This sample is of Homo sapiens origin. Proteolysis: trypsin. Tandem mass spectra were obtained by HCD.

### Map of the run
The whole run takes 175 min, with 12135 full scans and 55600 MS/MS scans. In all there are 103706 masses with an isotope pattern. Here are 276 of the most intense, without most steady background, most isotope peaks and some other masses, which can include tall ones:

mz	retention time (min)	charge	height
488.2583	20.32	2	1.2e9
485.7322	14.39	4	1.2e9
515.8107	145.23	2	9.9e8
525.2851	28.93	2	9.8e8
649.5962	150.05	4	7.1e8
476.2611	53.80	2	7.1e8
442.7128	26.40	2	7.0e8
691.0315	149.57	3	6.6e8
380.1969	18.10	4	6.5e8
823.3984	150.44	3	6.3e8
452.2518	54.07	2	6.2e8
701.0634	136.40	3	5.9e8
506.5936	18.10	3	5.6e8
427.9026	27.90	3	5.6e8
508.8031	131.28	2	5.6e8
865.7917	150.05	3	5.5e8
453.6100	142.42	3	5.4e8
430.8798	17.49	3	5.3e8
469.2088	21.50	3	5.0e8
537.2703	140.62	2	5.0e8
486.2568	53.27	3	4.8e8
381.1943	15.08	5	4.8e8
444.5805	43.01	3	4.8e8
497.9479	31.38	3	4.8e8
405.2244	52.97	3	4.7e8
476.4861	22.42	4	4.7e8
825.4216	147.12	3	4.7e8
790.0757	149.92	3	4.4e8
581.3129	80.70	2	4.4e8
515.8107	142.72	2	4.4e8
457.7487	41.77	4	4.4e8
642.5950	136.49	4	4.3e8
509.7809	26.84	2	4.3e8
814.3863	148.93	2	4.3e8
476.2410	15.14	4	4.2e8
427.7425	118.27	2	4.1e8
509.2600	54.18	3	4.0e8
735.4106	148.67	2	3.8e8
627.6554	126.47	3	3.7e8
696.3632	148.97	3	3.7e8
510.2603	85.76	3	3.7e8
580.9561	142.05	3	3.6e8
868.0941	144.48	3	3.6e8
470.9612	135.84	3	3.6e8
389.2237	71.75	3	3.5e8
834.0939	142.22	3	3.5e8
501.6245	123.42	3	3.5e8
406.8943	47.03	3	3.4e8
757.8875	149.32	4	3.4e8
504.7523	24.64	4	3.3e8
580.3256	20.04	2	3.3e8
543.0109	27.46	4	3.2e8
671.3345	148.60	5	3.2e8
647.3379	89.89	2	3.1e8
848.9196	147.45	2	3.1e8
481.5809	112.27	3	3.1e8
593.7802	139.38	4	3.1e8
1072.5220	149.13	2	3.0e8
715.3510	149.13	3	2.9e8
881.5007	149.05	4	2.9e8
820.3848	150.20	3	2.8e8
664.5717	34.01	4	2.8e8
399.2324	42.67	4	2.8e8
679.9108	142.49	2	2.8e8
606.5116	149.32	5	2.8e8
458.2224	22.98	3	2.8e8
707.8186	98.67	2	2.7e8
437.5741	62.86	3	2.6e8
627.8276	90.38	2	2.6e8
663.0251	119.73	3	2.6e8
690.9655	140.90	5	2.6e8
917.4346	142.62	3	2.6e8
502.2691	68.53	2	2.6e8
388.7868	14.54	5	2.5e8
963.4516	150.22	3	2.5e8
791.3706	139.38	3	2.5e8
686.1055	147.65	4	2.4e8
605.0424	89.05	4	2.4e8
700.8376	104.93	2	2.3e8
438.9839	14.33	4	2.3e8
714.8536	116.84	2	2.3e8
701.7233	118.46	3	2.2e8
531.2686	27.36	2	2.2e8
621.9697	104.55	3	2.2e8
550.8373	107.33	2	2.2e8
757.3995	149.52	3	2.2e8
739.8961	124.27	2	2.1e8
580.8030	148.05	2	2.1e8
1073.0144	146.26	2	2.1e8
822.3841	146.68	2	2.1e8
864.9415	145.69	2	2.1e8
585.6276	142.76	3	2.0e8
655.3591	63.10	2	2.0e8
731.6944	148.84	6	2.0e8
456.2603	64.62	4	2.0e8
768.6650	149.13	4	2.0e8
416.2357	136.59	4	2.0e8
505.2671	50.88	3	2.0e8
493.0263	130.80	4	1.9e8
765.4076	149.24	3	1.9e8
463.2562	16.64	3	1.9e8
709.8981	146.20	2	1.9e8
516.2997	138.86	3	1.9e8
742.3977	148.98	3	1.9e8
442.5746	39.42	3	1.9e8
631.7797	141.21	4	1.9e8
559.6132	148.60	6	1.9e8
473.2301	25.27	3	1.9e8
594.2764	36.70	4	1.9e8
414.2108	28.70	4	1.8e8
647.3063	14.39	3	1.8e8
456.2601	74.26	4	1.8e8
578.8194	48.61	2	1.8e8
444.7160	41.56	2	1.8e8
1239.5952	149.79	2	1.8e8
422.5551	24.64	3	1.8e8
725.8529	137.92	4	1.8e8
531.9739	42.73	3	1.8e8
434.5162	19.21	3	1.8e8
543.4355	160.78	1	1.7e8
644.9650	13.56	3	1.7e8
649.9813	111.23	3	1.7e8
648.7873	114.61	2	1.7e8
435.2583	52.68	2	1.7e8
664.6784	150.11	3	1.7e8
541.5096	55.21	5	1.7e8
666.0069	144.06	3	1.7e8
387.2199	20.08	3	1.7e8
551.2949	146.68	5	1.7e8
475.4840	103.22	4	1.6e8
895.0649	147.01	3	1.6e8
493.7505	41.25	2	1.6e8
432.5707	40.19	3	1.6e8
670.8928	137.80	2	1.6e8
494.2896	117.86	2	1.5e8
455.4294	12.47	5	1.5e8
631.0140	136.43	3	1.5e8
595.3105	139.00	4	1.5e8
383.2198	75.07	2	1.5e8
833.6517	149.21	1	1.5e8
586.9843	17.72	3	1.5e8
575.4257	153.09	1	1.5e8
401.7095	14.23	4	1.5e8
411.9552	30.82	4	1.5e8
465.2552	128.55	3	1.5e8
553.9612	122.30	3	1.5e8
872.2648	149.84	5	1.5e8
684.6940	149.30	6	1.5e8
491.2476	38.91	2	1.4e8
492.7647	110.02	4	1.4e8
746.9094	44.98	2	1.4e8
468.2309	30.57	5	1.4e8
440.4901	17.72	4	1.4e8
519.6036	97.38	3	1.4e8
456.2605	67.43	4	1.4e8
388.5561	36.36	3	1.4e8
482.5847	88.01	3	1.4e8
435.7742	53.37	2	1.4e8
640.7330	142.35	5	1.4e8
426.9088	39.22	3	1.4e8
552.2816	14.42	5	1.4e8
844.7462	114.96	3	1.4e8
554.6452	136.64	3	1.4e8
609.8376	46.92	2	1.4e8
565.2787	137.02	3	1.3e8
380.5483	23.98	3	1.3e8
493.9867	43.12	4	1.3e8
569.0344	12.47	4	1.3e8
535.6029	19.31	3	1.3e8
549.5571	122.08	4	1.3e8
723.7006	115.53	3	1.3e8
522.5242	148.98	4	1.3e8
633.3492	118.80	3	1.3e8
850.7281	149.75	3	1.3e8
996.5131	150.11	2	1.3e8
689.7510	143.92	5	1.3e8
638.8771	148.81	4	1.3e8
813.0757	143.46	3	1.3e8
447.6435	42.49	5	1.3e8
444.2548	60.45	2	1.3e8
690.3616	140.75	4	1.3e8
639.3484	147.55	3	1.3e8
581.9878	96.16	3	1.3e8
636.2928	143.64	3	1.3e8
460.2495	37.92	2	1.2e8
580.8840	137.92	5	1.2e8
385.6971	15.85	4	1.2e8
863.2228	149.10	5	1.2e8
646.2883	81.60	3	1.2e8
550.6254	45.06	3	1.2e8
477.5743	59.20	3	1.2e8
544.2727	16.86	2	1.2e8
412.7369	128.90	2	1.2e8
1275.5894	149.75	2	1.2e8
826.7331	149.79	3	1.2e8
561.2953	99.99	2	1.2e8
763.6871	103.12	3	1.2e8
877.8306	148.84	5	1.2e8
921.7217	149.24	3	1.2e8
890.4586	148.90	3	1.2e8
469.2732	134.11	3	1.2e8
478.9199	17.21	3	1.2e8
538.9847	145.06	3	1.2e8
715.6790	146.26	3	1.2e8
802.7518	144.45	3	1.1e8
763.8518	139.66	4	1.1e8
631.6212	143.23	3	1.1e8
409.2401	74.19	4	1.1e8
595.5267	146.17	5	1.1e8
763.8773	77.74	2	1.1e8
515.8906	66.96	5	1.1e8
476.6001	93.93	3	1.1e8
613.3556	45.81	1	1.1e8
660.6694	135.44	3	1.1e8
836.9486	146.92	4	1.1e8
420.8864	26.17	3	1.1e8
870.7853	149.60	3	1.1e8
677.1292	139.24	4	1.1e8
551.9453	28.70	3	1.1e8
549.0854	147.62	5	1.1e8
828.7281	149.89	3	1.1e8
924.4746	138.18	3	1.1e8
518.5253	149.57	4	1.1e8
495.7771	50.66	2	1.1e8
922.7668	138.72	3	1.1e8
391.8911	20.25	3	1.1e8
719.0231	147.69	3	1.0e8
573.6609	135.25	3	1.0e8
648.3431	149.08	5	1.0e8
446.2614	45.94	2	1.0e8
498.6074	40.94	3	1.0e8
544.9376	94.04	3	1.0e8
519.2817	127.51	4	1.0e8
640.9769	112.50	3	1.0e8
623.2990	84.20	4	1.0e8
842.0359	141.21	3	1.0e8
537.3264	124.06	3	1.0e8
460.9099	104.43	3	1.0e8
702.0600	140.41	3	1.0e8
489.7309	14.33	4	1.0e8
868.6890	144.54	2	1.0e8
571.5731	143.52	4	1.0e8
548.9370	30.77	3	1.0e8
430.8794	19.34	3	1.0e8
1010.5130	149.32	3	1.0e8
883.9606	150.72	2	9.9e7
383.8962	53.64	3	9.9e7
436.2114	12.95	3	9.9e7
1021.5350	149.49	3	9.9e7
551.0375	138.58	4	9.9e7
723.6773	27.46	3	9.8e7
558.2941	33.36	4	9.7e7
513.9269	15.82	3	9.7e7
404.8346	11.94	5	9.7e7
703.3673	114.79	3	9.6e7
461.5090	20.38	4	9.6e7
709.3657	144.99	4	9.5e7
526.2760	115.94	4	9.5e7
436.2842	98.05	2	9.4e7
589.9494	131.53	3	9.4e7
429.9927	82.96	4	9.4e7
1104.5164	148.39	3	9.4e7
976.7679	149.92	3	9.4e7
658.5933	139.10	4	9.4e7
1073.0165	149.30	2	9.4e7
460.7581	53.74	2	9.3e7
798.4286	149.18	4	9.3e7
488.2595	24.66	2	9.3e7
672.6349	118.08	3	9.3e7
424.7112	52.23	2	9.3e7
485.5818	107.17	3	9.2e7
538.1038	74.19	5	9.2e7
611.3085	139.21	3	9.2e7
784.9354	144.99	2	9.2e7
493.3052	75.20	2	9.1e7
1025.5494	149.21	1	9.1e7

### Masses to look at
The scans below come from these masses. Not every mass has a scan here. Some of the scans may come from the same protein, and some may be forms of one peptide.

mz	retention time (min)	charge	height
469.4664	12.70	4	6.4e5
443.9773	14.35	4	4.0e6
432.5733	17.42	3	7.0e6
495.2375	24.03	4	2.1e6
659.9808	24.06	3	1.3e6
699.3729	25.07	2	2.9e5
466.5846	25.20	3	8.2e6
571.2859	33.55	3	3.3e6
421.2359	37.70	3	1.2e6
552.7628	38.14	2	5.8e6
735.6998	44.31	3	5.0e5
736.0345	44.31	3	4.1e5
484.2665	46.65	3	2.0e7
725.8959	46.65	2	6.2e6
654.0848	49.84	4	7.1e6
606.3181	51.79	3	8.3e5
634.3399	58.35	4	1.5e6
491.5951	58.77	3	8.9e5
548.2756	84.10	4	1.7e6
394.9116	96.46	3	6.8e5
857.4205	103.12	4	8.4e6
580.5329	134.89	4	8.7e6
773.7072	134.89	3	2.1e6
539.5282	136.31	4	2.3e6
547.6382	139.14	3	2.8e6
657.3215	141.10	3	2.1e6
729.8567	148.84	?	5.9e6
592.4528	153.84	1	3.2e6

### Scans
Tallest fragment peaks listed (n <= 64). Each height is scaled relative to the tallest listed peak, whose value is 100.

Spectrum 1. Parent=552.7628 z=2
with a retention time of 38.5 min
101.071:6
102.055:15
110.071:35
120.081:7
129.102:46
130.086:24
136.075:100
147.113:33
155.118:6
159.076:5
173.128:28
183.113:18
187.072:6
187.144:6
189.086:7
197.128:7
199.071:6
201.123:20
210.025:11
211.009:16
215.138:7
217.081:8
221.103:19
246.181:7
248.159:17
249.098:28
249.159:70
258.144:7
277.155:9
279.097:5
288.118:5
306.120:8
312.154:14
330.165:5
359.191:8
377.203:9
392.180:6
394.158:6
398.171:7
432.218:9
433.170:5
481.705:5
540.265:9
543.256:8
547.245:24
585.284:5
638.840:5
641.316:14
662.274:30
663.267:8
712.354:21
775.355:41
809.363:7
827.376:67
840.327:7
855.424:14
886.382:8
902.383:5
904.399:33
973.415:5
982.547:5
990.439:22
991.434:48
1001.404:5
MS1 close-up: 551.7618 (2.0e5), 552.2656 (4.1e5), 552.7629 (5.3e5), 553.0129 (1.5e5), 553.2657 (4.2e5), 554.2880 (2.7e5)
Suggested sequence: LSELDDRADA
Probability: 0.99
From: Vesicle-associated membrane protein 2 (VAMP2, P63027) (or a close relative)
Marked peaks:
- 432.218: y(4)
- 547.245: y(5)
- 662.274: y(6)
- 775.355: y(7)
- 904.399: y(8)
- 991.434: y(9)
- 201.123: b(2)
- 330.165: b(3)
- 187.072: y(2)-H2O
- 886.382: y(8)-H2O
- 973.415: y(9)-H2O
- 183.113: b(2)-H2O
- 312.154: b(3)-H2O
- 540.265: b(5)-H2O
- 173.128: a(2)
- 102.055: imm E

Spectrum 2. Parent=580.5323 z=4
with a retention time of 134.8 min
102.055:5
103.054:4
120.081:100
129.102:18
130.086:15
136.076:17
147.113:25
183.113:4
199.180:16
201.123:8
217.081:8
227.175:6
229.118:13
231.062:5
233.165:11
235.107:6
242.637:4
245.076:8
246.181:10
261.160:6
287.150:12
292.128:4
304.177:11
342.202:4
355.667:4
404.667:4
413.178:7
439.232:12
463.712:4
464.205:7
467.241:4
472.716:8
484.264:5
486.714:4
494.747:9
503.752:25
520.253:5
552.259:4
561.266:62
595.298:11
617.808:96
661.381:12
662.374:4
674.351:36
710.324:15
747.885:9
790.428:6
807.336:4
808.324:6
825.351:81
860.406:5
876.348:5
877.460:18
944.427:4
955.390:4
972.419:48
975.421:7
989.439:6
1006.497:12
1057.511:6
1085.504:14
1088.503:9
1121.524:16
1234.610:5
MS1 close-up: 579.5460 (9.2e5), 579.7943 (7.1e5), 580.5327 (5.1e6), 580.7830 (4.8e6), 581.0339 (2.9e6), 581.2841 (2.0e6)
Suggested sequence: FRYQDDFLLDESEC[+57.0215]RVVK
Probability: 0.99
From: Serine/threonine-protein kinase DCLK1 (DCLK1, O15075)
Marked peaks:
- 147.113: y(1)
- 246.181: y(2)
- 661.381: y(5)
- 790.428: y(6)
- 877.460: y(7)
- 439.232: y(7)^2
- 1006.497: y(8)
- 503.752: y(8)^2
- 1121.524: y(9)
- 561.266: y(9)^2
- 1234.610: y(10)
- 617.808: y(10)^2
- 674.351: y(11)^2
- 747.885: y(12)^2
- 304.177: b(2)
- 467.241: b(3)
- 595.298: b(4)
- 710.324: b(5)
- 355.667: b(5)^2
- 825.351: b(6)
- 413.178: b(6)^2
- 972.419: b(7)
- 486.714: b(7)^2
- 1085.504: b(8)
- 129.102: y(1)-H2O
- 130.086: y(1)-NH3
- 494.747: y(8)-H2O^2
- 552.259: y(9)-H2O^2
- 287.150: b(2)-NH3
- 807.336: b(6)-H2O
- 808.324: b(6)-NH3
- 404.667: b(6)-NH3^2
- 955.390: b(7)-NH3
- 944.427: a(7)
- 1057.511: a(8)
- 199.180: LL-CO internal
- 201.123: LD-CO internal
- 217.081: ES internal
- 227.175: LL internal
- 229.118: LD internal
- 231.062: DD internal
- 233.165: FL-CO internal
- 245.076: DE internal
- 261.160: FL internal
- 292.128: YQ internal
- 342.202: LLD internal
- 102.055: imm E
- 120.081: imm F
- 136.076: imm Y

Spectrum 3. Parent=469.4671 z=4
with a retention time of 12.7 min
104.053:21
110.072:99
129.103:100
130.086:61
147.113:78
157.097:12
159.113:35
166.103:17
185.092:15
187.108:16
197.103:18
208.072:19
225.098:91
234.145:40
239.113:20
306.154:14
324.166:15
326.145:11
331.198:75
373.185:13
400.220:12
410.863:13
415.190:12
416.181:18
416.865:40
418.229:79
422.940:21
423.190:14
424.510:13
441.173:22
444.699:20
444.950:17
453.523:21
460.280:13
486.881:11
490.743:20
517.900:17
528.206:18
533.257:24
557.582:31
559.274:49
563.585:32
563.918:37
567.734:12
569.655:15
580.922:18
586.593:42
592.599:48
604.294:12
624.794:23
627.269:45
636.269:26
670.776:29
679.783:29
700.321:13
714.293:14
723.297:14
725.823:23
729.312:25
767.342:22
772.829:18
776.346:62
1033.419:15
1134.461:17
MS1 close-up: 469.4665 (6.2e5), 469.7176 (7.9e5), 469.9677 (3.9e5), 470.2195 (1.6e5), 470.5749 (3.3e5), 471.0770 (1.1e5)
Suggested sequence: VSHTSDMHRGYADSPSK
Probability: 0.99
From: Adenylyl cyclase-associated protein 1 (CAP1, Q01518)
Marked peaks:
- 147.113: y(1)
- 234.145: y(2)
- 331.198: y(3)
- 166.103: y(3)^2
- 418.229: y(4)
- 533.257: y(5)
- 604.294: y(6)
- 490.743: y(9)^2
- 559.274: y(10)^2
- 373.185: y(10)^3
- 624.794: y(11)^2
- 416.865: y(11)^3
- 725.823: y(13)^2
- 776.346: y(14)^2
- 517.900: y(14)^3
- 563.585: y(15)^3
- 422.940: y(15)^4
- 592.599: y(16)^3
- 444.699: y(16)^4
- 187.108: b(2)
- 324.166: b(3)
- 627.269: b(6)
- 729.312: b(13)^2
- 772.829: b(14)^2
- 129.103: y(1)-H2O
- 130.086: y(1)-NH3
- 157.097: y(3)-H2O^2
- 400.220: y(4)-H2O
- 306.154: b(3)-H2O
- 159.113: a(2)
- 185.092: SP internal
- 197.103: SH-CO internal
- 225.098: SH internal
- 239.113: HT internal
- 326.145: SHT internal
- 441.173: HTSD internal
- 104.053: imm M
- 110.072: imm H
- 423.190: y(15)^4 M+1
- 444.950: y(16)^4 M+1
- 563.918: y(15)^3 M+1

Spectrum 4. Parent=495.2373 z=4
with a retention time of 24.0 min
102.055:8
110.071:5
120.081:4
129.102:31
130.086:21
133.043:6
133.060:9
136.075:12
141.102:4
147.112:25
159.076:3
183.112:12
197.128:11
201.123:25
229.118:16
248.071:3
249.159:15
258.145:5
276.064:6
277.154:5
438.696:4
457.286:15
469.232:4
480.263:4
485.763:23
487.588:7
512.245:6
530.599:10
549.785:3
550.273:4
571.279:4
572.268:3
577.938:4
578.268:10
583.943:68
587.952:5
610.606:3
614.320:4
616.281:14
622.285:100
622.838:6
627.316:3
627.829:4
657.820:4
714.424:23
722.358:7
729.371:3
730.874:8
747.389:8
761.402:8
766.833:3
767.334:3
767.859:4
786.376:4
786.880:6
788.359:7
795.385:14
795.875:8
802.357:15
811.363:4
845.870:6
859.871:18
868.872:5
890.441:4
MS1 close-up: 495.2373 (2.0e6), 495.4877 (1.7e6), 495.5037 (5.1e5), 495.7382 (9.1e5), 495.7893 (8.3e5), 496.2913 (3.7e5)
Suggested sequence: LDC[+57.0215]ETDREITRQQGEK
Probability: 0.90
From: Ras-related protein Rab-12 (RAB12, Q6IQ22)
Marked peaks:
- 147.112: y(1)
- 480.263: y(8)^2
- 622.838: y(10)^2
- 730.874: y(12)^2
- 487.588: y(12)^3
- 530.599: y(13)^3
- 583.943: y(14)^3
- 622.285: y(15)^3
- 229.118: b(2)
- 129.102: y(1)-H2O
- 130.086: y(1)-NH3
- 258.145: y(2)-H2O
- 571.279: y(5)-H2O
- 572.268: y(5)-NH3
- 614.320: y(10)-NH3^2
- 722.358: y(12)-NH3^2
- 786.880: y(13)-NH3^2
- 201.123: a(2)
- 248.071: DC[+57.0215]-CO internal
- 276.064: DC[+57.0215] internal
- 102.055: imm E
- 133.043: imm C(cam)

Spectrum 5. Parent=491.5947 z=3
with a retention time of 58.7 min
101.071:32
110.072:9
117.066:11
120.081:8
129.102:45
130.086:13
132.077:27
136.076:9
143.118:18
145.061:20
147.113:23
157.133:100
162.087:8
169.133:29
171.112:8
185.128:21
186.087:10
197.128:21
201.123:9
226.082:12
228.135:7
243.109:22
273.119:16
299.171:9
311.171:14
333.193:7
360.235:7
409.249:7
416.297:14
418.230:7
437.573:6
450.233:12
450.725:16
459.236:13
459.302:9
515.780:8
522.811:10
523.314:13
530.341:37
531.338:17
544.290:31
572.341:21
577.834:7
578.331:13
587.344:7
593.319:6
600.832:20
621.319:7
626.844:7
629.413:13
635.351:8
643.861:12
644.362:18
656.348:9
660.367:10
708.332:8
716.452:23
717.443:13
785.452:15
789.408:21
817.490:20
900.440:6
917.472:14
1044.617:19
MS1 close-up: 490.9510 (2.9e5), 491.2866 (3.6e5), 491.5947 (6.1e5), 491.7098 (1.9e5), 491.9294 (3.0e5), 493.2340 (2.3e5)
Suggested sequence: SGQLGIQEEDLRK
Probability: 0.99
From: Secretogranin-2 (SCG2, P13521)
Marked peaks:
- 147.113: y(1)
- 416.297: y(3)
- 660.367: y(5)
- 789.408: y(6)
- 917.472: y(7)
- 459.236: y(7)^2
- 515.780: y(8)^2
- 544.290: y(9)^2
- 600.832: y(10)^2
- 145.061: b(2)
- 273.119: b(3)
- 129.102: y(1)-H2O
- 130.086: y(1)-NH3
- 900.440: y(7)-NH3
- 450.233: y(7)-H2O^2
- 450.725: y(7)-NH3^2
- 656.348: y(11)-NH3^2
- 117.066: a(2)
- 299.171: GQL internal
- 101.071: imm Q

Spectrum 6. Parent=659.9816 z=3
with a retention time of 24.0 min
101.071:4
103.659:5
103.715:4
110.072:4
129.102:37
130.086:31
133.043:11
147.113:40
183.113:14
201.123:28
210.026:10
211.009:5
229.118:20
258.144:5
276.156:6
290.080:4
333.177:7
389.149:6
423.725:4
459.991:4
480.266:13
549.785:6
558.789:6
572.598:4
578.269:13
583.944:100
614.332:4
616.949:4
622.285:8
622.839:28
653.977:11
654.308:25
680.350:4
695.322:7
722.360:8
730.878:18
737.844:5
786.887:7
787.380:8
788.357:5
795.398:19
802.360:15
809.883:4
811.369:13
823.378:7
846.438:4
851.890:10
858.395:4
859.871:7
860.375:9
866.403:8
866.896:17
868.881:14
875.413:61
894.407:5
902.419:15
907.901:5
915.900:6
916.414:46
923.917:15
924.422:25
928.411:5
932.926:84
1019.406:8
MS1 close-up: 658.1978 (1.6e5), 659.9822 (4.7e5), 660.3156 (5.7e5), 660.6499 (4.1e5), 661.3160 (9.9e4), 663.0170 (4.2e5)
The same neutral mass as scan 4, at another charge and at about the same time. Recurring here: that scan's b(2), y(1), y(8)^2, y(10)^2, y(12)^2, y(14)^3 and y(15)^3.
Suggested sequence: LDC[+57.0215]ETDREITRQQGEK
Probability: 0.99
From: Ras-related protein Rab-12 (RAB12, Q6IQ22)
Marked peaks:
- 147.113: y(1)
- 276.156: y(2)
- 333.177: y(3)
- 846.438: y(7)
- 423.725: y(7)^2
- 480.266: y(8)^2
- 622.839: y(10)^2
- 680.350: y(11)^2
- 730.878: y(12)^2
- 795.398: y(13)^2
- 875.413: y(14)^2
- 583.944: y(14)^3
- 932.926: y(15)^2
- 622.285: y(15)^3
- 229.118: b(2)
- 389.149: b(3)
- 1019.406: b(8)
- 695.322: b(11)^2
- 823.378: b(13)^2
- 851.890: b(14)^2
- 916.414: b(15)^2
- 129.102: y(1)-H2O
- 130.086: y(1)-NH3
- 258.144: y(2)-H2O
- 614.332: y(10)-NH3^2
- 722.360: y(12)-NH3^2
- 786.887: y(13)-NH3^2
- 866.403: y(14)-H2O^2
- 866.896: y(14)-NH3^2
- 923.917: y(15)-H2O^2
- 924.422: y(15)-NH3^2
- 907.901: b(15)-NH3^2
- 201.123: a(2)
- 653.977: precursor-H2O^3
- 654.308: precursor-NH3^3
- 290.080: C[+57.0215]E internal
- 101.071: imm Q
- 133.043: imm C(cam)

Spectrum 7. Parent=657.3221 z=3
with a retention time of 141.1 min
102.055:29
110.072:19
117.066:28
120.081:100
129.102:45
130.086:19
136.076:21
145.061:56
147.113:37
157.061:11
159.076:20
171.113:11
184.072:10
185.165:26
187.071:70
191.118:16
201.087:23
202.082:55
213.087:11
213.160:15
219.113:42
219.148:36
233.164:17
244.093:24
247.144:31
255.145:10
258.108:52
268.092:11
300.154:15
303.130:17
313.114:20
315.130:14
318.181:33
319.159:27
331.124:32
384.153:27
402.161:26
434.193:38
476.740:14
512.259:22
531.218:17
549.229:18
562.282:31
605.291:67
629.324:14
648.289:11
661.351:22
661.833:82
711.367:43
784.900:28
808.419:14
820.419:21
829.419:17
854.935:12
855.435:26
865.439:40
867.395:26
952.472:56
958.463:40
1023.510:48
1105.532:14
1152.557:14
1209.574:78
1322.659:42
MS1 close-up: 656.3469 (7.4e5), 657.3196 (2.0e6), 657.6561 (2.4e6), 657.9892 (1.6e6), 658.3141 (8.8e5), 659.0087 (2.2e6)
Suggested sequence: SGGEAFVLGEASGFVKDGDK
Probability: 0.99
From: Sorting nexin-18 (SNX18, Q96RF0)
Marked peaks:
- 147.113: y(1)
- 319.159: y(3)
- 562.282: y(5)
- 661.351: y(6)
- 808.419: y(7)
- 865.439: y(8)
- 952.472: y(9)
- 476.740: y(9)^2
- 1023.510: y(10)
- 512.259: y(10)^2
- 1152.557: y(11)
- 1209.574: y(12)
- 605.291: y(12)^2
- 1322.659: y(13)
- 661.833: y(13)^2
- 711.367: y(14)^2
- 784.900: y(15)^2
- 820.419: y(16)^2
- 145.061: b(2)
- 202.082: b(3)
- 331.124: b(4)
- 402.161: b(5)
- 549.229: b(6)
- 129.102: y(1)-H2O
- 130.086: y(1)-NH3
- 184.072: b(3)-H2O
- 313.114: b(4)-H2O
- 384.153: b(5)-H2O
- 531.218: b(6)-H2O
- 117.066: a(2)
- 303.130: a(4)
- 159.076: AS internal
- 171.113: LG internal
- 185.165: VL-CO internal
- 187.071: GE internal
- 191.118: AF-CO internal
- 201.087: EA internal
- 213.160: VL internal
- 219.113: AF internal
- 219.148: FV-CO internal
- 244.093: GGE internal
- 247.144: FV internal
- 258.108: GEA internal
- 300.154: LGE internal
- 315.130: GGEA internal
- 318.181: AFV internal
- 102.055: imm E
- 120.081: imm F

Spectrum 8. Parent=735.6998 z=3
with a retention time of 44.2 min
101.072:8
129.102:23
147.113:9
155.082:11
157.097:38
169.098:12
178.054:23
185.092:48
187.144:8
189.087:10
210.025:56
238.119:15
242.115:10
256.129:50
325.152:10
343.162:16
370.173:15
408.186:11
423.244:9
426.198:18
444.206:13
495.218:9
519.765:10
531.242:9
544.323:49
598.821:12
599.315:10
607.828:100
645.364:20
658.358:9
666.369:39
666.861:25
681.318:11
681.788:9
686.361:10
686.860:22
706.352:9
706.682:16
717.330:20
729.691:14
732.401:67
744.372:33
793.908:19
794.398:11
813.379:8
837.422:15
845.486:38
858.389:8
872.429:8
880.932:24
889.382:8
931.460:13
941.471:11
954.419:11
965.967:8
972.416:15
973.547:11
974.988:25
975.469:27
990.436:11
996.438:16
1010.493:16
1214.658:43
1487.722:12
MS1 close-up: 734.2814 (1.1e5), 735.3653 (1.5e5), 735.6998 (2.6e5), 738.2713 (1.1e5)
Suggested sequence: SPASTSSVN[+0.9840]GTPGSQLSTPRSGK at M+1
Probability: 0.90
From: Serine/threonine-protein kinase DCLK1 (DCLK1, O15075)
Marked peaks:
- 147.113: y(1)
- 544.323: y(5)
- 645.364: y(6)
- 732.401: y(7)
- 845.486: y(8)
- 423.244: y(8)^2
- 973.547: y(9)
- 1214.658: y(12)
- 607.828: y(12)^2
- 658.358: y(13)^2
- 686.860: y(14)^2
- 1487.722: y(15)
- 744.372: y(15)^2
- 793.908: y(16)^2
- 837.422: y(17)^2
- 880.932: y(18)^2
- 931.460: y(19)^2
- 974.988: y(20)^2
- 1010.493: y(21)^2
- 706.352: y(22)^3
- 185.092: b(2)
- 256.129: b(3)
- 343.162: b(4)
- 444.206: b(5)
- 531.242: b(6)
- 717.330: b(8)
- 889.382: b(10)
- 990.436: b(11)
- 129.102: y(1)-H2O
- 598.821: y(12)-H2O^2
- 599.315: y(12)-NH3^2
- 872.429: y(18)-NH3^2
- 965.967: y(20)-H2O^2
- 238.119: b(3)-H2O
- 325.152: b(4)-H2O
- 426.198: b(5)-H2O
- 972.416: b(11)-H2O
- 157.097: a(2)
- 729.691: precursor-NH3^3
- 155.082: PG internal
- 169.098: PA internal
- 189.087: ST internal
- 242.115: PGS internal
- 370.173: PGSQ internal
- 101.072: imm Q
- 706.682: y(22)^3 M+1

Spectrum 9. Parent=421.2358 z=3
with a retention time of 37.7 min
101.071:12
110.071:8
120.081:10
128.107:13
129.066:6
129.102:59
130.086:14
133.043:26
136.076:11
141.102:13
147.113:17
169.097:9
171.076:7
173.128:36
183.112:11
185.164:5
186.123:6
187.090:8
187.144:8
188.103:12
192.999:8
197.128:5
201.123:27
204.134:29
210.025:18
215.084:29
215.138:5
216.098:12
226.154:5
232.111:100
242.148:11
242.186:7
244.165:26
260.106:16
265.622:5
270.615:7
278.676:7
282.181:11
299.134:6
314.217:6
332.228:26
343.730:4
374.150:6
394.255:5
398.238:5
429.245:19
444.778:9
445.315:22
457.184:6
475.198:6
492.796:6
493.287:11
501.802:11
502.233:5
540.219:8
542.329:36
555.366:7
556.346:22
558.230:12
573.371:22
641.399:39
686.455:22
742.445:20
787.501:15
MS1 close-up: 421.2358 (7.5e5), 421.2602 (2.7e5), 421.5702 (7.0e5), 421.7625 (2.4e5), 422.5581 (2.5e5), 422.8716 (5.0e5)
Suggested sequence: C[+57.0215]VNTTLQIKGK
Probability: 0.99
From: Adenylyl cyclase-associated protein 1 (CAP1, Q01518)
Marked peaks:
- 147.113: y(1)
- 204.134: y(2)
- 332.228: y(3)
- 445.315: y(4)
- 573.371: y(5)
- 686.455: y(6)
- 343.730: y(6)^2
- 787.501: y(7)
- 394.255: y(7)^2
- 444.778: y(8)^2
- 501.802: y(9)^2
- 260.106: b(2)
- 374.150: b(3)
- 475.198: b(4)
- 129.102: y(1)-H2O
- 130.086: y(1)-NH3
- 186.123: y(2)-H2O
- 314.217: y(3)-H2O
- 556.346: y(5)-NH3
- 278.676: y(5)-NH3^2
- 492.796: y(9)-H2O^2
- 493.287: y(9)-NH3^2
- 542.329: y(10)-H2O^2
- 457.184: b(4)-H2O
- 558.230: b(5)-H2O
- 133.043: a(1)
- 232.111: a(2)
- 187.144: TL-CO internal
- 188.103: NT-CO internal
- 197.128: TL-H2O internal
- 215.138: TL internal
- 216.098: NT internal
- 242.148: LQ internal
- 242.186: IK internal
- 101.071: imm Q

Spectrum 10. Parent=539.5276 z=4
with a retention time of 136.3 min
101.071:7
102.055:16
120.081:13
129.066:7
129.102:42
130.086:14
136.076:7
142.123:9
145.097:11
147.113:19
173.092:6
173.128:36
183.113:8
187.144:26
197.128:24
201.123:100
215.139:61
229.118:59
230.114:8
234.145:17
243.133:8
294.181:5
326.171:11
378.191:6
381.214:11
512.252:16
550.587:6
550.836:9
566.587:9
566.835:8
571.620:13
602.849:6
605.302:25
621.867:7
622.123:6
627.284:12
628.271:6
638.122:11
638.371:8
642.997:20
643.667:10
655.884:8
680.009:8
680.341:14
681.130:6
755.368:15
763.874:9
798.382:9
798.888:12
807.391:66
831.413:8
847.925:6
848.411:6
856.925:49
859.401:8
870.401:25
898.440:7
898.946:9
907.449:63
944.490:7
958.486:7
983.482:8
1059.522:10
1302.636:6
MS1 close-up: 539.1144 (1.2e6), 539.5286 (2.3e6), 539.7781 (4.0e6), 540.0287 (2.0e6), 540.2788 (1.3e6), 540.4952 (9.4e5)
Suggested sequence: VEITVSC[+57.0215]RNLLDKDMFSK
Probability: 0.99
From: Copine-5 (CPNE5, Q9HCH3)
Marked peaks:
- 147.113: y(1)
- 234.145: y(2)
- 381.214: y(3)
- 512.252: y(4)
- 627.284: y(5)
- 755.368: y(6)
- 378.191: y(6)^2
- 870.401: y(7)
- 983.482: y(8)
- 763.874: y(12)^2
- 807.391: y(13)^2
- 856.925: y(14)^2
- 571.620: y(14)^3
- 907.449: y(15)^2
- 605.302: y(15)^3
- 642.997: y(16)^3
- 229.118: b(2)
- 1059.522: b(9)
- 129.102: y(1)-H2O
- 130.086: y(1)-NH3
- 798.382: y(13)-H2O^2
- 847.925: y(14)-H2O^2
- 848.411: y(14)-NH3^2
- 898.440: y(15)-H2O^2
- 201.123: a(2)
- 187.144: IT-CO internal
- 197.128: IT-H2O internal
- 215.139: IT internal
- 243.133: EI internal
- 102.055: imm E
- 120.081: imm F
- 798.888: y(13)-H2O^2 M+1
- 898.946: y(15)-H2O^2 M+1

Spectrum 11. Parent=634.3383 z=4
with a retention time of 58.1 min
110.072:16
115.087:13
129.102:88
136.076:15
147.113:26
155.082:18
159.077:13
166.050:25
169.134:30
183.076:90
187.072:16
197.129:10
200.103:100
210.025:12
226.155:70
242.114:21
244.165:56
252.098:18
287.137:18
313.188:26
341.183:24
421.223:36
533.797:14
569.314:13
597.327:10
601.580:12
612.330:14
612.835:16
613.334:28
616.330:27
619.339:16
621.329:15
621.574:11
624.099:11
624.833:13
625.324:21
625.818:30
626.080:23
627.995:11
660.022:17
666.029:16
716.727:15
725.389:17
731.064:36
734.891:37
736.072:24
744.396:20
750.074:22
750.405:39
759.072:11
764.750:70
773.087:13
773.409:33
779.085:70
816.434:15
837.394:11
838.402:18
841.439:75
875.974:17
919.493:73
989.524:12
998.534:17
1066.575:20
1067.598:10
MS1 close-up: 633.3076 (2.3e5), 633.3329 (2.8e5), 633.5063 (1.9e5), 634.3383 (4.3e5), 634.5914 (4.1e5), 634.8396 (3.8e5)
Suggested sequence: AQSGPVR[+0.9840]SGPKPFSAPKPQTSPSPK
Probability: 0.90
From: Adenylyl cyclase-associated protein 1 (CAP1, Q01518)
Marked peaks:
- 147.113: y(1)
- 244.165: y(2)
- 616.330: y(6)
- 744.396: y(7)
- 841.439: y(8)
- 421.223: y(8)^2
- 533.797: y(10)^2
- 569.314: y(11)^2
- 612.835: y(12)^2
- 875.974: y(17)^2
- 919.493: y(18)^2
- 613.334: y(18)^3
- 731.064: y(21)^3
- 750.074: y(22)^3
- 779.085: y(23)^3
- 200.103: b(2)
- 287.137: b(3)
- 1066.575: b(11)
- 734.891: b(15)^2
- 129.102: y(1)-H2O
- 226.155: y(2)-H2O
- 313.188: y(3)-H2O
- 989.524: y(19)-NH3^2
- 183.076: b(2)-NH3
- 155.082: GP internal
- 159.077: SA internal
- 169.134: PV-CO internal
- 197.129: PV internal
- 242.114: SGP internal
- 341.183: SGPV internal
- 750.405: y(22)^3 M+1

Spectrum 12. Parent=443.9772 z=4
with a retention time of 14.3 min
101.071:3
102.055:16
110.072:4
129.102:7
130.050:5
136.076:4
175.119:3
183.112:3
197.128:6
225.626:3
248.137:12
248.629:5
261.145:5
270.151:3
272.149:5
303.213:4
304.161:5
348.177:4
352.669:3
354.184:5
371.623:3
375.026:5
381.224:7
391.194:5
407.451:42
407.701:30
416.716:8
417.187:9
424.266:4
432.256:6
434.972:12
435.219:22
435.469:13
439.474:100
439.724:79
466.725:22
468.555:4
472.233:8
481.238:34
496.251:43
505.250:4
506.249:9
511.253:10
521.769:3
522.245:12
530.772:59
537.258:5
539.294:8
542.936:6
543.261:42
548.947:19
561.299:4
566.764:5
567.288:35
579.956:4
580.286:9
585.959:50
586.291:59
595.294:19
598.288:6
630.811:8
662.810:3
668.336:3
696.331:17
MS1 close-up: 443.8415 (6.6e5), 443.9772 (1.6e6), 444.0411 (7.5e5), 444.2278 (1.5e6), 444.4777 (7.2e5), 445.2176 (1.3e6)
Suggested sequence: VPPASPSSHSLAPPSGER
Probability: 0.60
From: MAP/microtubule affinity-regulating kinase 4 (MARK4, Q96L34), if the peptide is right
Marked peaks:
- 175.119: y(1)
- 304.161: y(2)
- 197.128: b(2)
- 530.772: b(11)^2
- 696.331: y(7)-NH3
- 348.177: y(7)-H2O^2
- 521.769: b(11)-H2O^2
- 439.474: precursor-H2O^4
- 439.724: precursor-NH3^4
- 102.055: imm E
- 110.072: imm H

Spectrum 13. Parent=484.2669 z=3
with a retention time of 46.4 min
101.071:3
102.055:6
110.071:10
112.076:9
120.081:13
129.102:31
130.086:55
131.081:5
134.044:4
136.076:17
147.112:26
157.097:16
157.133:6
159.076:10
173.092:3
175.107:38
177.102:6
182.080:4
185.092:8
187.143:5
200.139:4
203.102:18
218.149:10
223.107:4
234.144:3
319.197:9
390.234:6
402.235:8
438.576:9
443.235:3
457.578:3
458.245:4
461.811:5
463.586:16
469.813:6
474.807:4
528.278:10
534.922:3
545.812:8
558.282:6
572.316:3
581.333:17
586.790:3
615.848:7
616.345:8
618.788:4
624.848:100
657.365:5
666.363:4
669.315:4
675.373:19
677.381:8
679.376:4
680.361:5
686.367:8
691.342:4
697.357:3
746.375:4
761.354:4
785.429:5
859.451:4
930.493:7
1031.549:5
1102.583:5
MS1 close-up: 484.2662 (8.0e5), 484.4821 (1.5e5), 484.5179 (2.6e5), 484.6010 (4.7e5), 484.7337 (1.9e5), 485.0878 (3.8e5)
Suggested sequence: TTSASRAVSSLATAK
Probability: 0.99
From: Serine/threonine-protein kinase DCLK1 (DCLK1, O15075)
Marked peaks:
- 147.112: y(1)
- 218.149: y(2)
- 319.197: y(3)
- 390.234: y(4)
- 677.381: y(7)
- 545.812: y(11)^2
- 581.333: y(12)^2
- 624.848: y(13)^2
- 675.373: y(14)^2
- 203.102: b(2)
- 129.102: y(1)-H2O
- 130.086: y(1)-NH3
- 200.139: y(2)-H2O
- 615.848: y(13)-H2O^2
- 666.363: y(14)-H2O^2
- 185.092: b(2)-H2O
- 558.282: b(12)-NH3^2
- 175.107: a(2)
- 131.081: SA-CO internal
- 159.076: SA internal
- 173.092: AT internal
- 616.345: y(13)-H2O^2 M+1

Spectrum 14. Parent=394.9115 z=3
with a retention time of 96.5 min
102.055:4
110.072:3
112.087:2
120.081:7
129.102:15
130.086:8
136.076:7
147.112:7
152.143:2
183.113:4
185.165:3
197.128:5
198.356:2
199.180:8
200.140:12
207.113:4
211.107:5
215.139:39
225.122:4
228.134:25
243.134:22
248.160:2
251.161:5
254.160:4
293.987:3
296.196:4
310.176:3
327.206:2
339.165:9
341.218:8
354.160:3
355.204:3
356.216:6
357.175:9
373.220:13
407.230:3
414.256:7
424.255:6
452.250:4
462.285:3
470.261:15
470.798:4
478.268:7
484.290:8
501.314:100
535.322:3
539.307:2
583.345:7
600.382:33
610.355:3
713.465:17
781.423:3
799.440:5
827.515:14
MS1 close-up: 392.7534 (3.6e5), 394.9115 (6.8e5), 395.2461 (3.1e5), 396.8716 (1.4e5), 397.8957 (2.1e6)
Suggested sequence: LELNIVPRTK
Probability: 0.99
From: Phosphatidylinositol 4-kinase type 2-alpha (PI4K2A, Q9BTU6)
Marked peaks:
- 147.112: y(1)
- 248.160: y(2)
- 501.314: y(4)
- 251.161: y(4)^2
- 600.382: y(5)
- 713.465: y(6)
- 827.515: y(7)
- 414.256: y(7)^2
- 470.798: y(8)^2
- 535.322: y(9)^2
- 243.134: b(2)
- 356.216: b(3)
- 470.261: b(4)
- 583.345: b(5)
- 129.102: y(1)-H2O
- 130.086: y(1)-NH3
- 484.290: y(4)-NH3
- 462.285: y(8)-NH3^2
- 225.122: b(2)-H2O
- 452.250: b(4)-H2O
- 215.139: a(2)
- 197.128: VP internal
- 200.140: LN-CO internal
- 228.134: LN internal
- 254.160: PR internal
- 339.165: ELN-H2O internal
- 341.218: LNI internal
- 357.175: ELN internal
- 424.255: NIVP internal
- 102.055: imm E
- 112.087: imm R-NH3

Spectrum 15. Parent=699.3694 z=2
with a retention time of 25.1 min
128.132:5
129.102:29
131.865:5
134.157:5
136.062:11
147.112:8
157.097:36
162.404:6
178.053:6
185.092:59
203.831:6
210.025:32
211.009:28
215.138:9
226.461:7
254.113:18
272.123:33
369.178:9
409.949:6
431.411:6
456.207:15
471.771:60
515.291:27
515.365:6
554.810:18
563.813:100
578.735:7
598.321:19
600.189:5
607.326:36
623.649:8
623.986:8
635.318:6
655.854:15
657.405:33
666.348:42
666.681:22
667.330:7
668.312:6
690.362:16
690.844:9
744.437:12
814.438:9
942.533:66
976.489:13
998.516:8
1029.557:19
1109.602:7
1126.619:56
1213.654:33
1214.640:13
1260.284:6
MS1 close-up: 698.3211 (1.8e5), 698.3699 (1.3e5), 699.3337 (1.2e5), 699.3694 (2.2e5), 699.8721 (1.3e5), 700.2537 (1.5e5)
Suggested sequence: SPSPSPTSPGSLRK
Probability: 0.99
From: Serine/threonine-protein kinase DCLK1 (DCLK1, O15075)
Marked peaks:
- 147.112: y(1)
- 657.405: y(6)
- 744.437: y(7)
- 942.533: y(9)
- 471.771: y(9)^2
- 1029.557: y(10)
- 515.291: y(10)^2
- 1126.619: y(11)
- 563.813: y(11)^2
- 1213.654: y(12)
- 607.326: y(12)^2
- 655.854: y(13)^2
- 185.092: b(2)
- 272.123: b(3)
- 369.178: b(4)
- 456.207: b(5)
- 129.102: y(1)-H2O
- 1109.602: y(11)-NH3
- 554.810: y(11)-H2O^2
- 598.321: y(12)-H2O^2
- 254.113: b(3)-H2O
- 157.097: a(2)
- 690.362: precursor-H2O^2

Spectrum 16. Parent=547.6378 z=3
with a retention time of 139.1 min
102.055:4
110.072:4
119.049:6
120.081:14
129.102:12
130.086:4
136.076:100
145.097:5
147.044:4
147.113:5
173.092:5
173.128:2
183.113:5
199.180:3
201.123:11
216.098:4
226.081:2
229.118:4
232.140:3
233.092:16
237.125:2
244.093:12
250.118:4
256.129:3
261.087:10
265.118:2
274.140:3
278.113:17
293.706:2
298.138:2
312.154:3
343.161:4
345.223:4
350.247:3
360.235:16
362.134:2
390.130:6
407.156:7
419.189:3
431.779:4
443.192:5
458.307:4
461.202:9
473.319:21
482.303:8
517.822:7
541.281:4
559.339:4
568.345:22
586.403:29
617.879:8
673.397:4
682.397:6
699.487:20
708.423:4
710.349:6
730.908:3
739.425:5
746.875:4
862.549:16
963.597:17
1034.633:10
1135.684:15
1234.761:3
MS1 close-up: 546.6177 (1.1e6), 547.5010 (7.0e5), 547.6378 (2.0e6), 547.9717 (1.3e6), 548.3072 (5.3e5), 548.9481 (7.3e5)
Suggested sequence: YNEVTATYLLLGRK
Probability: 0.99
From: MAP/microtubule affinity-regulating kinase 4 (MARK4, Q96L34)
Marked peaks:
- 147.113: y(1)
- 360.235: y(3)
- 473.319: y(4)
- 586.403: y(5)
- 293.706: y(5)^2
- 699.487: y(6)
- 350.247: y(6)^2
- 862.549: y(7)
- 431.779: y(7)^2
- 963.597: y(8)
- 482.303: y(8)^2
- 1034.633: y(9)
- 517.822: y(9)^2
- 1135.684: y(10)
- 568.345: y(10)^2
- 1234.761: y(11)
- 617.879: y(11)^2
- 682.397: y(12)^2
- 739.425: y(13)^2
- 278.113: b(2)
- 407.156: b(3)
- 129.102: y(1)-H2O
- 130.086: y(1)-NH3
- 559.339: y(10)-H2O^2
- 673.397: y(12)-H2O^2
- 730.908: y(13)-NH3^2
- 261.087: b(2)-NH3
- 390.130: b(3)-NH3
- 250.118: a(2)
- 145.097: TA-CO internal
- 173.092: TA internal
- 173.128: VT-CO internal
- 183.113: VT-H2O internal
- 201.123: VT internal
- 216.098: NE-CO internal
- 226.081: NE-H2O internal
- 229.118: EV internal
- 237.125: TY-CO internal
- 244.093: NE internal
- 256.129: TAT-H2O internal
- 265.118: TY internal
- 274.140: TAT internal
- 343.161: NEV internal
- 102.055: imm E
- 136.076: imm Y

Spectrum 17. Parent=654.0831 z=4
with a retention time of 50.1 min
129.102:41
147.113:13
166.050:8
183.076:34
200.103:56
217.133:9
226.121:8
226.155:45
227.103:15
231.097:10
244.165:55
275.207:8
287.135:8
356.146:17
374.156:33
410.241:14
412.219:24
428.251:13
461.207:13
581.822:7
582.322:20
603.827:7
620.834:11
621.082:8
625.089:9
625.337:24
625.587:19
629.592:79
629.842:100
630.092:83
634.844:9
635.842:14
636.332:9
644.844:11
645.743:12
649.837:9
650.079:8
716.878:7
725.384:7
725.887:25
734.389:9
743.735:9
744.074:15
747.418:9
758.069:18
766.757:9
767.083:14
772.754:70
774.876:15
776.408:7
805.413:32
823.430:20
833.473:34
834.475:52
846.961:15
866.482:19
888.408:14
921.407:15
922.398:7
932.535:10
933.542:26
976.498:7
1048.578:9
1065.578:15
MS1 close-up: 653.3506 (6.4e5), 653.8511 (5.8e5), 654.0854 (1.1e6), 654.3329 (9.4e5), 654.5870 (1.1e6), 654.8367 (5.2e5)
Against scan 11, the neutral mass is about 78.98 Da heavier. The peaks in common include that scan's b(2), b(3), y(1) and y(2). Moved by the same mass, divided by the ion's charge: that scan's y(22)^3 to 776.408, y(23)^3 to 805.413.
Suggested sequence: AQSGPVRSGPKPFSAPKPQTS[+79.9663]PSPK
Probability: 0.65
Other contenders: AQSGPVRSGPKPFSAPKPQTSPS[+79.9663]PK [0.10]; AQSGPVRSGPKPFSAPKPQT[+79.9663]SPSPK [0.10]
Too few site-determining ions to place the modification firmly.
From: Adenylyl cyclase-associated protein 1 (CAP1, Q01518)
Marked peaks for the leading candidate:
- 147.113: y(1)
- 244.165: y(2)
- 428.251: y(4)
- 921.407: y(8)
- 461.207: y(8)^2
- 774.876: y(14)^2
- 776.408: y(22)^3
- 805.413: y(23)^3
- 200.103: b(2)
- 287.135: b(3)
- 1065.578: b(11)
- 581.822: b(12)^2
- 734.389: b(15)^2
- 846.961: b(17)^2
- 129.102: y(1)-H2O
- 226.155: y(2)-H2O
- 410.241: y(4)-H2O
- 823.430: y(8)-H3PO4
- 412.219: y(8)-H3PO4^2
- 1048.578: y(10)-H3PO4
- 603.827: y(12)-H3PO4^2
- 183.076: b(2)-NH3
- 725.384: b(15)-H2O^2
- 629.592: precursor-H3PO4^4
- 629.842: precursor-H3PO4^4 M+1
- 630.092: precursor-H3PO4^4 M+2

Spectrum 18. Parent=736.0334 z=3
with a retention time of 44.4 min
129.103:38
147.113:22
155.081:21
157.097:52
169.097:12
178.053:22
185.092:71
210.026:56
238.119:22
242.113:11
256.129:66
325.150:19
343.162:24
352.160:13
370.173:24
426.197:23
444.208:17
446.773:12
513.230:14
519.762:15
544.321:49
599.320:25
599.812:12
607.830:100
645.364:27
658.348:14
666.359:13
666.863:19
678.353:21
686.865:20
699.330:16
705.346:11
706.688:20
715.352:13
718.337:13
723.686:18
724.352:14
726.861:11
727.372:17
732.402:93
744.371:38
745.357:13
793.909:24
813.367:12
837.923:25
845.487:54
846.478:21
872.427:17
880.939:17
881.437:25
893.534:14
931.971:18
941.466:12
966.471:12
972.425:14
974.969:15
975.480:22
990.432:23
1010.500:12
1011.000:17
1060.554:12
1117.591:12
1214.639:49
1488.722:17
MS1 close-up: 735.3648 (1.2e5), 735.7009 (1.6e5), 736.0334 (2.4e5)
Suggested sequence: SPASTSSVN[+0.9840]GTPGSQLSTPRSGK at M+2
Probability: 0.90
From: Serine/threonine-protein kinase DCLK1 (DCLK1, O15075)
Marked peaks:
- 147.113: y(1)
- 544.321: y(5)
- 645.364: y(6)
- 732.402: y(7)
- 845.487: y(8)
- 1060.554: y(10)
- 1117.591: y(11)
- 1214.639: y(12)
- 607.830: y(12)^2
- 658.348: y(13)^2
- 686.865: y(14)^2
- 744.371: y(15)^2
- 793.909: y(16)^2
- 880.939: y(18)^2
- 974.969: y(20)^2
- 1010.500: y(21)^2
- 185.092: b(2)
- 256.129: b(3)
- 343.162: b(4)
- 444.208: b(5)
- 990.432: b(11)
- 129.103: y(1)-H2O
- 599.320: y(12)-NH3^2
- 678.353: y(14)-NH3^2
- 872.427: y(18)-NH3^2
- 966.471: y(20)-NH3^2
- 238.119: b(3)-H2O
- 325.150: b(4)-H2O
- 426.197: b(5)-H2O
- 513.230: b(6)-H2O
- 699.330: b(8)-H2O
- 972.425: b(11)-H2O
- 157.097: a(2)
- 155.081: PG internal
- 169.097: PA internal
- 242.113: PGS internal
- 370.173: PGSQ internal
- 881.437: y(18)^2 M+1
- 1011.000: y(21)^2 M+1

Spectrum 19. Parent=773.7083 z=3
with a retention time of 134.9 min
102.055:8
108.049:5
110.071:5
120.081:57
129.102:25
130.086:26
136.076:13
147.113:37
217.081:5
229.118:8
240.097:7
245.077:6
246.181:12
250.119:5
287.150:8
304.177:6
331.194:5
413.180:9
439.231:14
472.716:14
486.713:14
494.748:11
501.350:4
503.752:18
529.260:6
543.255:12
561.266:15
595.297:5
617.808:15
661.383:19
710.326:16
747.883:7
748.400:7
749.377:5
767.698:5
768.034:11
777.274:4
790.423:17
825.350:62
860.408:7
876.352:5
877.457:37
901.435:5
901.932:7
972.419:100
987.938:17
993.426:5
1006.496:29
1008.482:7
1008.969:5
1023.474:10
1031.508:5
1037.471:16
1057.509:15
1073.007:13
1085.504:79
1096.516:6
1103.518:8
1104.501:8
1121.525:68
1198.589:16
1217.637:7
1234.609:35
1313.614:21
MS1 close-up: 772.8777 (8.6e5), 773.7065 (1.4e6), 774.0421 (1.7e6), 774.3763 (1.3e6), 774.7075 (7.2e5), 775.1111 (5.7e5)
The same neutral mass as scan 2, in a different charge state and at about the same time. The peaks in common include scan 2's y(7)^2, y(8), y(8)^2, y(9), y(9)^2, y(10), y(10)^2 and y(12)^2.
Suggested sequence: FRYQDDFLLDESEC[+57.0215]RVVK
Probability: 0.99
From: Serine/threonine-protein kinase DCLK1 (DCLK1, O15075)
Marked peaks:
- 147.113: y(1)
- 246.181: y(2)
- 501.350: y(4)
- 661.383: y(5)
- 331.194: y(5)^2
- 790.423: y(6)
- 877.457: y(7)
- 439.231: y(7)^2
- 1006.496: y(8)
- 503.752: y(8)^2
- 1121.525: y(9)
- 561.266: y(9)^2
- 1234.609: y(10)
- 617.808: y(10)^2
- 747.883: y(12)^2
- 304.177: b(2)
- 595.297: b(4)
- 710.326: b(5)
- 825.350: b(6)
- 413.180: b(6)^2
- 972.419: b(7)
- 486.713: b(7)^2
- 1085.504: b(8)
- 543.255: b(8)^2
- 1198.589: b(9)
- 1313.614: b(10)
- 987.938: b(15)^2
- 1037.471: b(16)^2
- 129.102: y(1)-H2O
- 130.086: y(1)-NH3
- 494.748: y(8)-H2O^2
- 1103.518: y(9)-H2O
- 1104.501: y(9)-NH3
- 287.150: b(2)-NH3
- 1057.509: a(8)
- 767.698: precursor-H2O^3
- 768.034: precursor-NH3^3
- 217.081: ES internal
- 229.118: LD internal
- 245.077: DE internal
- 102.055: imm E
- 120.081: imm F
- 136.076: imm Y

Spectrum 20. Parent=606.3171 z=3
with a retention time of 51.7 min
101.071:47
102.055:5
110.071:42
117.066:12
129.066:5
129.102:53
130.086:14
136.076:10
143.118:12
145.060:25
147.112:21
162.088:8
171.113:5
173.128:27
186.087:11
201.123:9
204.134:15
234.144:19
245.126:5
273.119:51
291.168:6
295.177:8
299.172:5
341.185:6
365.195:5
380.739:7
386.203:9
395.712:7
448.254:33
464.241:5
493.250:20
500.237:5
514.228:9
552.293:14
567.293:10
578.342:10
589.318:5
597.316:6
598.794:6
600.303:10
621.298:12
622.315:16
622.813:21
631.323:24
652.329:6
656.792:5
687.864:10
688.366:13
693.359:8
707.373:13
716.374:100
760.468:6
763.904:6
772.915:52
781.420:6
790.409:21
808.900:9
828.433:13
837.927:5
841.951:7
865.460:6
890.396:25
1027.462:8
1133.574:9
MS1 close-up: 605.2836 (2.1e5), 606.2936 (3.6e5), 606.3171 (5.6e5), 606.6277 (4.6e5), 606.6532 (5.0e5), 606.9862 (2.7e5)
Relative to scan 5, the neutral mass is about 344.17 Da heavier. Recurring here: that scan's b(2), b(3) and y(1). Shifted by that mass, divided by the ion's charge: that scan's y(3) to 760.468 (y(6) here), y(6) to 1133.574 (y(9) here), y(7)^2 to 631.323 (y(10)^2 here), y(8)^2 to 687.864 (y(11)^2 here), y(9)^2 to 716.374 (y(12)^2 here).
Suggested sequence: SGQLGIQEEDLRKESK
Probability: 0.99
From: Secretogranin-2 (SCG2, P13521)
Marked peaks:
- 147.112: y(1)
- 234.144: y(2)
- 760.468: y(6)
- 380.739: y(6)^2
- 1133.574: y(9)
- 567.293: y(9)^2
- 631.323: y(10)^2
- 687.864: y(11)^2
- 716.374: y(12)^2
- 772.915: y(13)^2
- 865.460: y(15)^2
- 145.060: b(2)
- 273.119: b(3)
- 386.203: b(4)
- 129.102: y(1)-H2O
- 130.086: y(1)-NH3
- 622.315: y(10)-H2O^2
- 622.813: y(10)-NH3^2
- 707.373: y(12)-H2O^2
- 763.904: y(13)-H2O^2
- 828.433: y(14)-NH3^2
- 117.066: a(2)
- 245.126: a(3)
- 143.118: LG-CO internal
- 171.113: LG internal
- 186.087: GQ internal
- 299.172: GQL internal
- 500.237: IQEE internal
- 101.071: imm Q
- 102.055: imm E
- 688.366: y(11)^2 M+1
Probably co-isolated: RTFSEPGDHPGMLTSGK (3+, m/z 606.29): y(2) 204.134, y(3) 291.168, b(5) 621.298, y(7) 693.359, y(8) 790.409, b(8) 890.396, b(9) 1027.462

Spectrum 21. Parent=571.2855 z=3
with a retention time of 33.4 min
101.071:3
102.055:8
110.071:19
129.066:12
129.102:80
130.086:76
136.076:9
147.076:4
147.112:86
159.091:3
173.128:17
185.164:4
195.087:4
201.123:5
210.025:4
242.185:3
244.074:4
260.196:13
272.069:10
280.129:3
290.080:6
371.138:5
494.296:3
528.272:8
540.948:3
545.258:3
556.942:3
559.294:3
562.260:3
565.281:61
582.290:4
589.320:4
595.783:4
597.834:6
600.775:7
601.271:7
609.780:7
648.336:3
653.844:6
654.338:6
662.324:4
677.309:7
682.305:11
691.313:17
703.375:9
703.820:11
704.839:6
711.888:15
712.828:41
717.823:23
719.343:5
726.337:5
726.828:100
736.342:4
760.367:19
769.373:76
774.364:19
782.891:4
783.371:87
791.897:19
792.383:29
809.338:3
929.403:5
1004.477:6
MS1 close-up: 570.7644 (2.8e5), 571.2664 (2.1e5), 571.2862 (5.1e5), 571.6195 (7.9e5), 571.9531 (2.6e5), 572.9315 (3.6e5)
Suggested sequence: EC[+57.0215]VERSTAREYALK
Probability: 0.99
From: Serine/threonine-protein kinase DCLK1 (DCLK1, O15075)
Marked peaks:
- 147.112: y(1)
- 260.196: y(2)
- 494.296: y(4)
- 597.834: y(10)^2
- 711.888: y(12)^2
- 791.897: y(13)^2
- 528.272: y(13)^3
- 290.080: b(2)
- 545.258: b(9)^2
- 609.780: b(10)^2
- 691.313: b(11)^2
- 726.828: b(12)^2
- 783.371: b(13)^2
- 129.102: y(1)-H2O
- 130.086: y(1)-NH3
- 242.185: y(2)-H2O
- 589.320: y(10)-NH3^2
- 653.844: y(11)-NH3^2
- 703.375: y(12)-NH3^2
- 782.891: y(13)-H2O^2
- 272.069: b(2)-H2O
- 371.138: b(3)-H2O
- 600.775: b(10)-H2O^2
- 601.271: b(10)-NH3^2
- 682.305: b(11)-H2O^2
- 717.823: b(12)-H2O^2
- 774.364: b(13)-H2O^2
- 102.055: a(1)
- 565.281: precursor-H2O^3
- 136.076: imm Y

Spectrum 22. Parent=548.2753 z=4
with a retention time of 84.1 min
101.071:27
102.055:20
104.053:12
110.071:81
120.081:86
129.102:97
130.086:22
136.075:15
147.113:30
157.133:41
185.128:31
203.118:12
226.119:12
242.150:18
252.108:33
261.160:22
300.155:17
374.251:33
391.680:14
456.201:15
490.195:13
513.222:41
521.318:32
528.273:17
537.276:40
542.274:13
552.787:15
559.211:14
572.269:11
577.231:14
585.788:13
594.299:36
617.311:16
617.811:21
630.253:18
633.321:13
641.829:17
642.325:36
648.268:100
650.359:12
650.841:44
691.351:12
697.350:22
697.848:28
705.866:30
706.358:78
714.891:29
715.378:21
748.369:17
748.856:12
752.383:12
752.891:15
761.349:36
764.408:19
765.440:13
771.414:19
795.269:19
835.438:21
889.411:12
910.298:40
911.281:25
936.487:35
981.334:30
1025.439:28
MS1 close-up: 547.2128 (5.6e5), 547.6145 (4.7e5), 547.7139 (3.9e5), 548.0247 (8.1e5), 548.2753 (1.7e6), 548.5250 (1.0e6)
Suggested sequence: KMDDSALQLNHTANEFARK at M+1
Probability: 0.99
From: Sorting nexin-18 (SNX18, Q96RF0)
Marked peaks:
- 147.113: y(1)
- 374.251: y(3)
- 521.318: y(4)
- 261.160: y(4)^2
- 650.359: y(5)
- 764.408: y(6)
- 835.438: y(7)
- 936.487: y(8)
- 537.276: y(9)^2
- 594.299: y(10)^2
- 650.841: y(11)^2
- 771.414: y(13)^2
- 490.195: b(4)
- 577.231: b(5)
- 648.268: b(6)
- 761.349: b(7)
- 889.411: b(8)
- 129.102: y(1)-H2O
- 130.086: y(1)-NH3
- 528.273: y(9)-H2O^2
- 585.788: y(10)-NH3^2
- 641.829: y(11)-H2O^2
- 642.325: y(11)-NH3^2
- 705.866: y(12)-H2O^2
- 706.358: y(12)-NH3^2
- 559.211: b(5)-H2O
- 630.253: b(6)-H2O
- 157.133: AL-CO internal
- 185.128: AL internal
- 242.150: LQ internal
- 252.108: NH internal
- 101.071: imm Q
- 102.055: imm E
- 104.053: imm M
- 110.071: imm H
- 120.081: imm F

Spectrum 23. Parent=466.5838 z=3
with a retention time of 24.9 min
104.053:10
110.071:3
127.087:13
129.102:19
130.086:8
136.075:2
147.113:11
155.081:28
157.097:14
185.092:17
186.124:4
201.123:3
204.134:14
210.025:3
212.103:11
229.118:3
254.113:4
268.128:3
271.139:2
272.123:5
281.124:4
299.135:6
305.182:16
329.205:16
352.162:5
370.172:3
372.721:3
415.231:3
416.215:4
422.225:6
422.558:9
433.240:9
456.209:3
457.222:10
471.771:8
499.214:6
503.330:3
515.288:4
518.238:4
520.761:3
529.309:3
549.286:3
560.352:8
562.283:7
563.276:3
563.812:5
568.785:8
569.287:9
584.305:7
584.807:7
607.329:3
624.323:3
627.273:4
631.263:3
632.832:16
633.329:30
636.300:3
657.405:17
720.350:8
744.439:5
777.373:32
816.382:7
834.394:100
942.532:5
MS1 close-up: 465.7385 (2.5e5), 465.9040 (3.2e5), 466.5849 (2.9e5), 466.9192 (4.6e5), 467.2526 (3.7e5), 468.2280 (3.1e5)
Same neutral mass as scan 15, at another charge and at about the same time. Shared peaks include that scan's y(1), y(6), y(7), y(9), y(9)^2, y(10)^2, y(11)^2 and y(12)^2.
Suggested sequence: SPSPSPTSPGSLRK
Probability: 0.99
From: Serine/threonine-protein kinase DCLK1 (DCLK1, O15075)
Marked peaks:
- 147.113: y(1)
- 503.330: y(4)
- 560.352: y(5)
- 657.405: y(6)
- 329.205: y(6)^2
- 744.439: y(7)
- 372.721: y(7)^2
- 942.532: y(9)
- 471.771: y(9)^2
- 515.288: y(10)^2
- 563.812: y(11)^2
- 607.329: y(12)^2
- 185.092: b(2)
- 272.123: b(3)
- 456.209: b(5)
- 129.102: y(1)-H2O
- 130.086: y(1)-NH3
- 254.113: b(3)-H2O
- 636.300: b(7)-H2O
- 157.097: a(2)

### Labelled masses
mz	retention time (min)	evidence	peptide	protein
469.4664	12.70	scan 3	VSHTSDMHRGYADSPSK	CAP1
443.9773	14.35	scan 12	VPPASPSSHSLAPPSGER (uncertain)	MARK4, if the peptide is right
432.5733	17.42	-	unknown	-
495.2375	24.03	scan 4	LDC[+57.0215]ETDREITRQQGEK	RAB12
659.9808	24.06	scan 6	LDC[+57.0215]ETDREITRQQGEK	RAB12
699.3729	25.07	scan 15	SPSPSPTSPGSLRK	DCLK1
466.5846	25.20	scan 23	SPSPSPTSPGSLRK	DCLK1
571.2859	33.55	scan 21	EC[+57.0215]VERSTAREYALK	DCLK1
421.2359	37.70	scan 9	C[+57.0215]VNTTLQIKGK	CAP1
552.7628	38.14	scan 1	LSELDDRADA	VAMP2 (or a close relative)
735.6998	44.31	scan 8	SPASTSSVN[+0.9840]GTPGSQLSTPRSGK at M+1	DCLK1
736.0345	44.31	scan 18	SPASTSSVN[+0.9840]GTPGSQLSTPRSGK at M+2	DCLK1
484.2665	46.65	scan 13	TTSASRAVSSLATAK	DCLK1
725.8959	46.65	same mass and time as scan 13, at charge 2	TTSASRAVSSLATAK	DCLK1
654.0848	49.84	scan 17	AQSGPVRSGPKPFSAPKPQTS[+79.9663]PSPK (site uncertain)	CAP1
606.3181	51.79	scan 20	SGQLGIQEEDLRKESK	SCG2
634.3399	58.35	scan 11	AQSGPVR[+0.9840]SGPKPFSAPKPQTSPSPK	CAP1
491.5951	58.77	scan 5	SGQLGIQEEDLRK	SCG2
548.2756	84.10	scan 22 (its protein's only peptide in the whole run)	KMDDSALQLNHTANEFARK at M+1	SNX18 (rests on one peptide)
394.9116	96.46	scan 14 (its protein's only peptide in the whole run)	LELNIVPRTK	PI4K2A (rests on one peptide)
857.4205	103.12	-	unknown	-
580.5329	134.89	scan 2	FRYQDDFLLDESEC[+57.0215]RVVK	DCLK1
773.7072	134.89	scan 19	FRYQDDFLLDESEC[+57.0215]RVVK	DCLK1
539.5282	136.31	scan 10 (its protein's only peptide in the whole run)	VEITVSC[+57.0215]RNLLDKDMFSK	CPNE5 (rests on one peptide)
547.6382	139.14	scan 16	YNEVTATYLLLGRK	MARK4
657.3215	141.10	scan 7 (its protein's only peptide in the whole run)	SGGEAFVLGEASGFVKDGDK	SNX18 (rests on one peptide)
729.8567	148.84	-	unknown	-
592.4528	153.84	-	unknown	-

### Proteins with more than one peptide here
- Scans 2, 8, 13, 15, 18, 19, 21 and 23: 5 peptides of Serine/threonine-protein kinase DCLK1 (DCLK1, O15075). These scans cover residues 156-170, 263-280, 307-343 and 406-419 of its 740 residues.
- Scans 3, 9, 11 and 17: 3 peptides of Adenylyl cyclase-associated protein 1 (CAP1, Q01518). These scans cover residues 21-37, 288-312 and 356-366 of its 475 residues.
- Scans 5 and 20: 2 peptides of Secretogranin-2 (SCG2, P13521). These scans cover residues 285-300 of its 617 residues.
- Scans 7 and 22: 2 peptides of Sorting nexin-18 (SNX18, Q96RF0). These scans cover residues 238-257 and 437-455 of its 628 residues.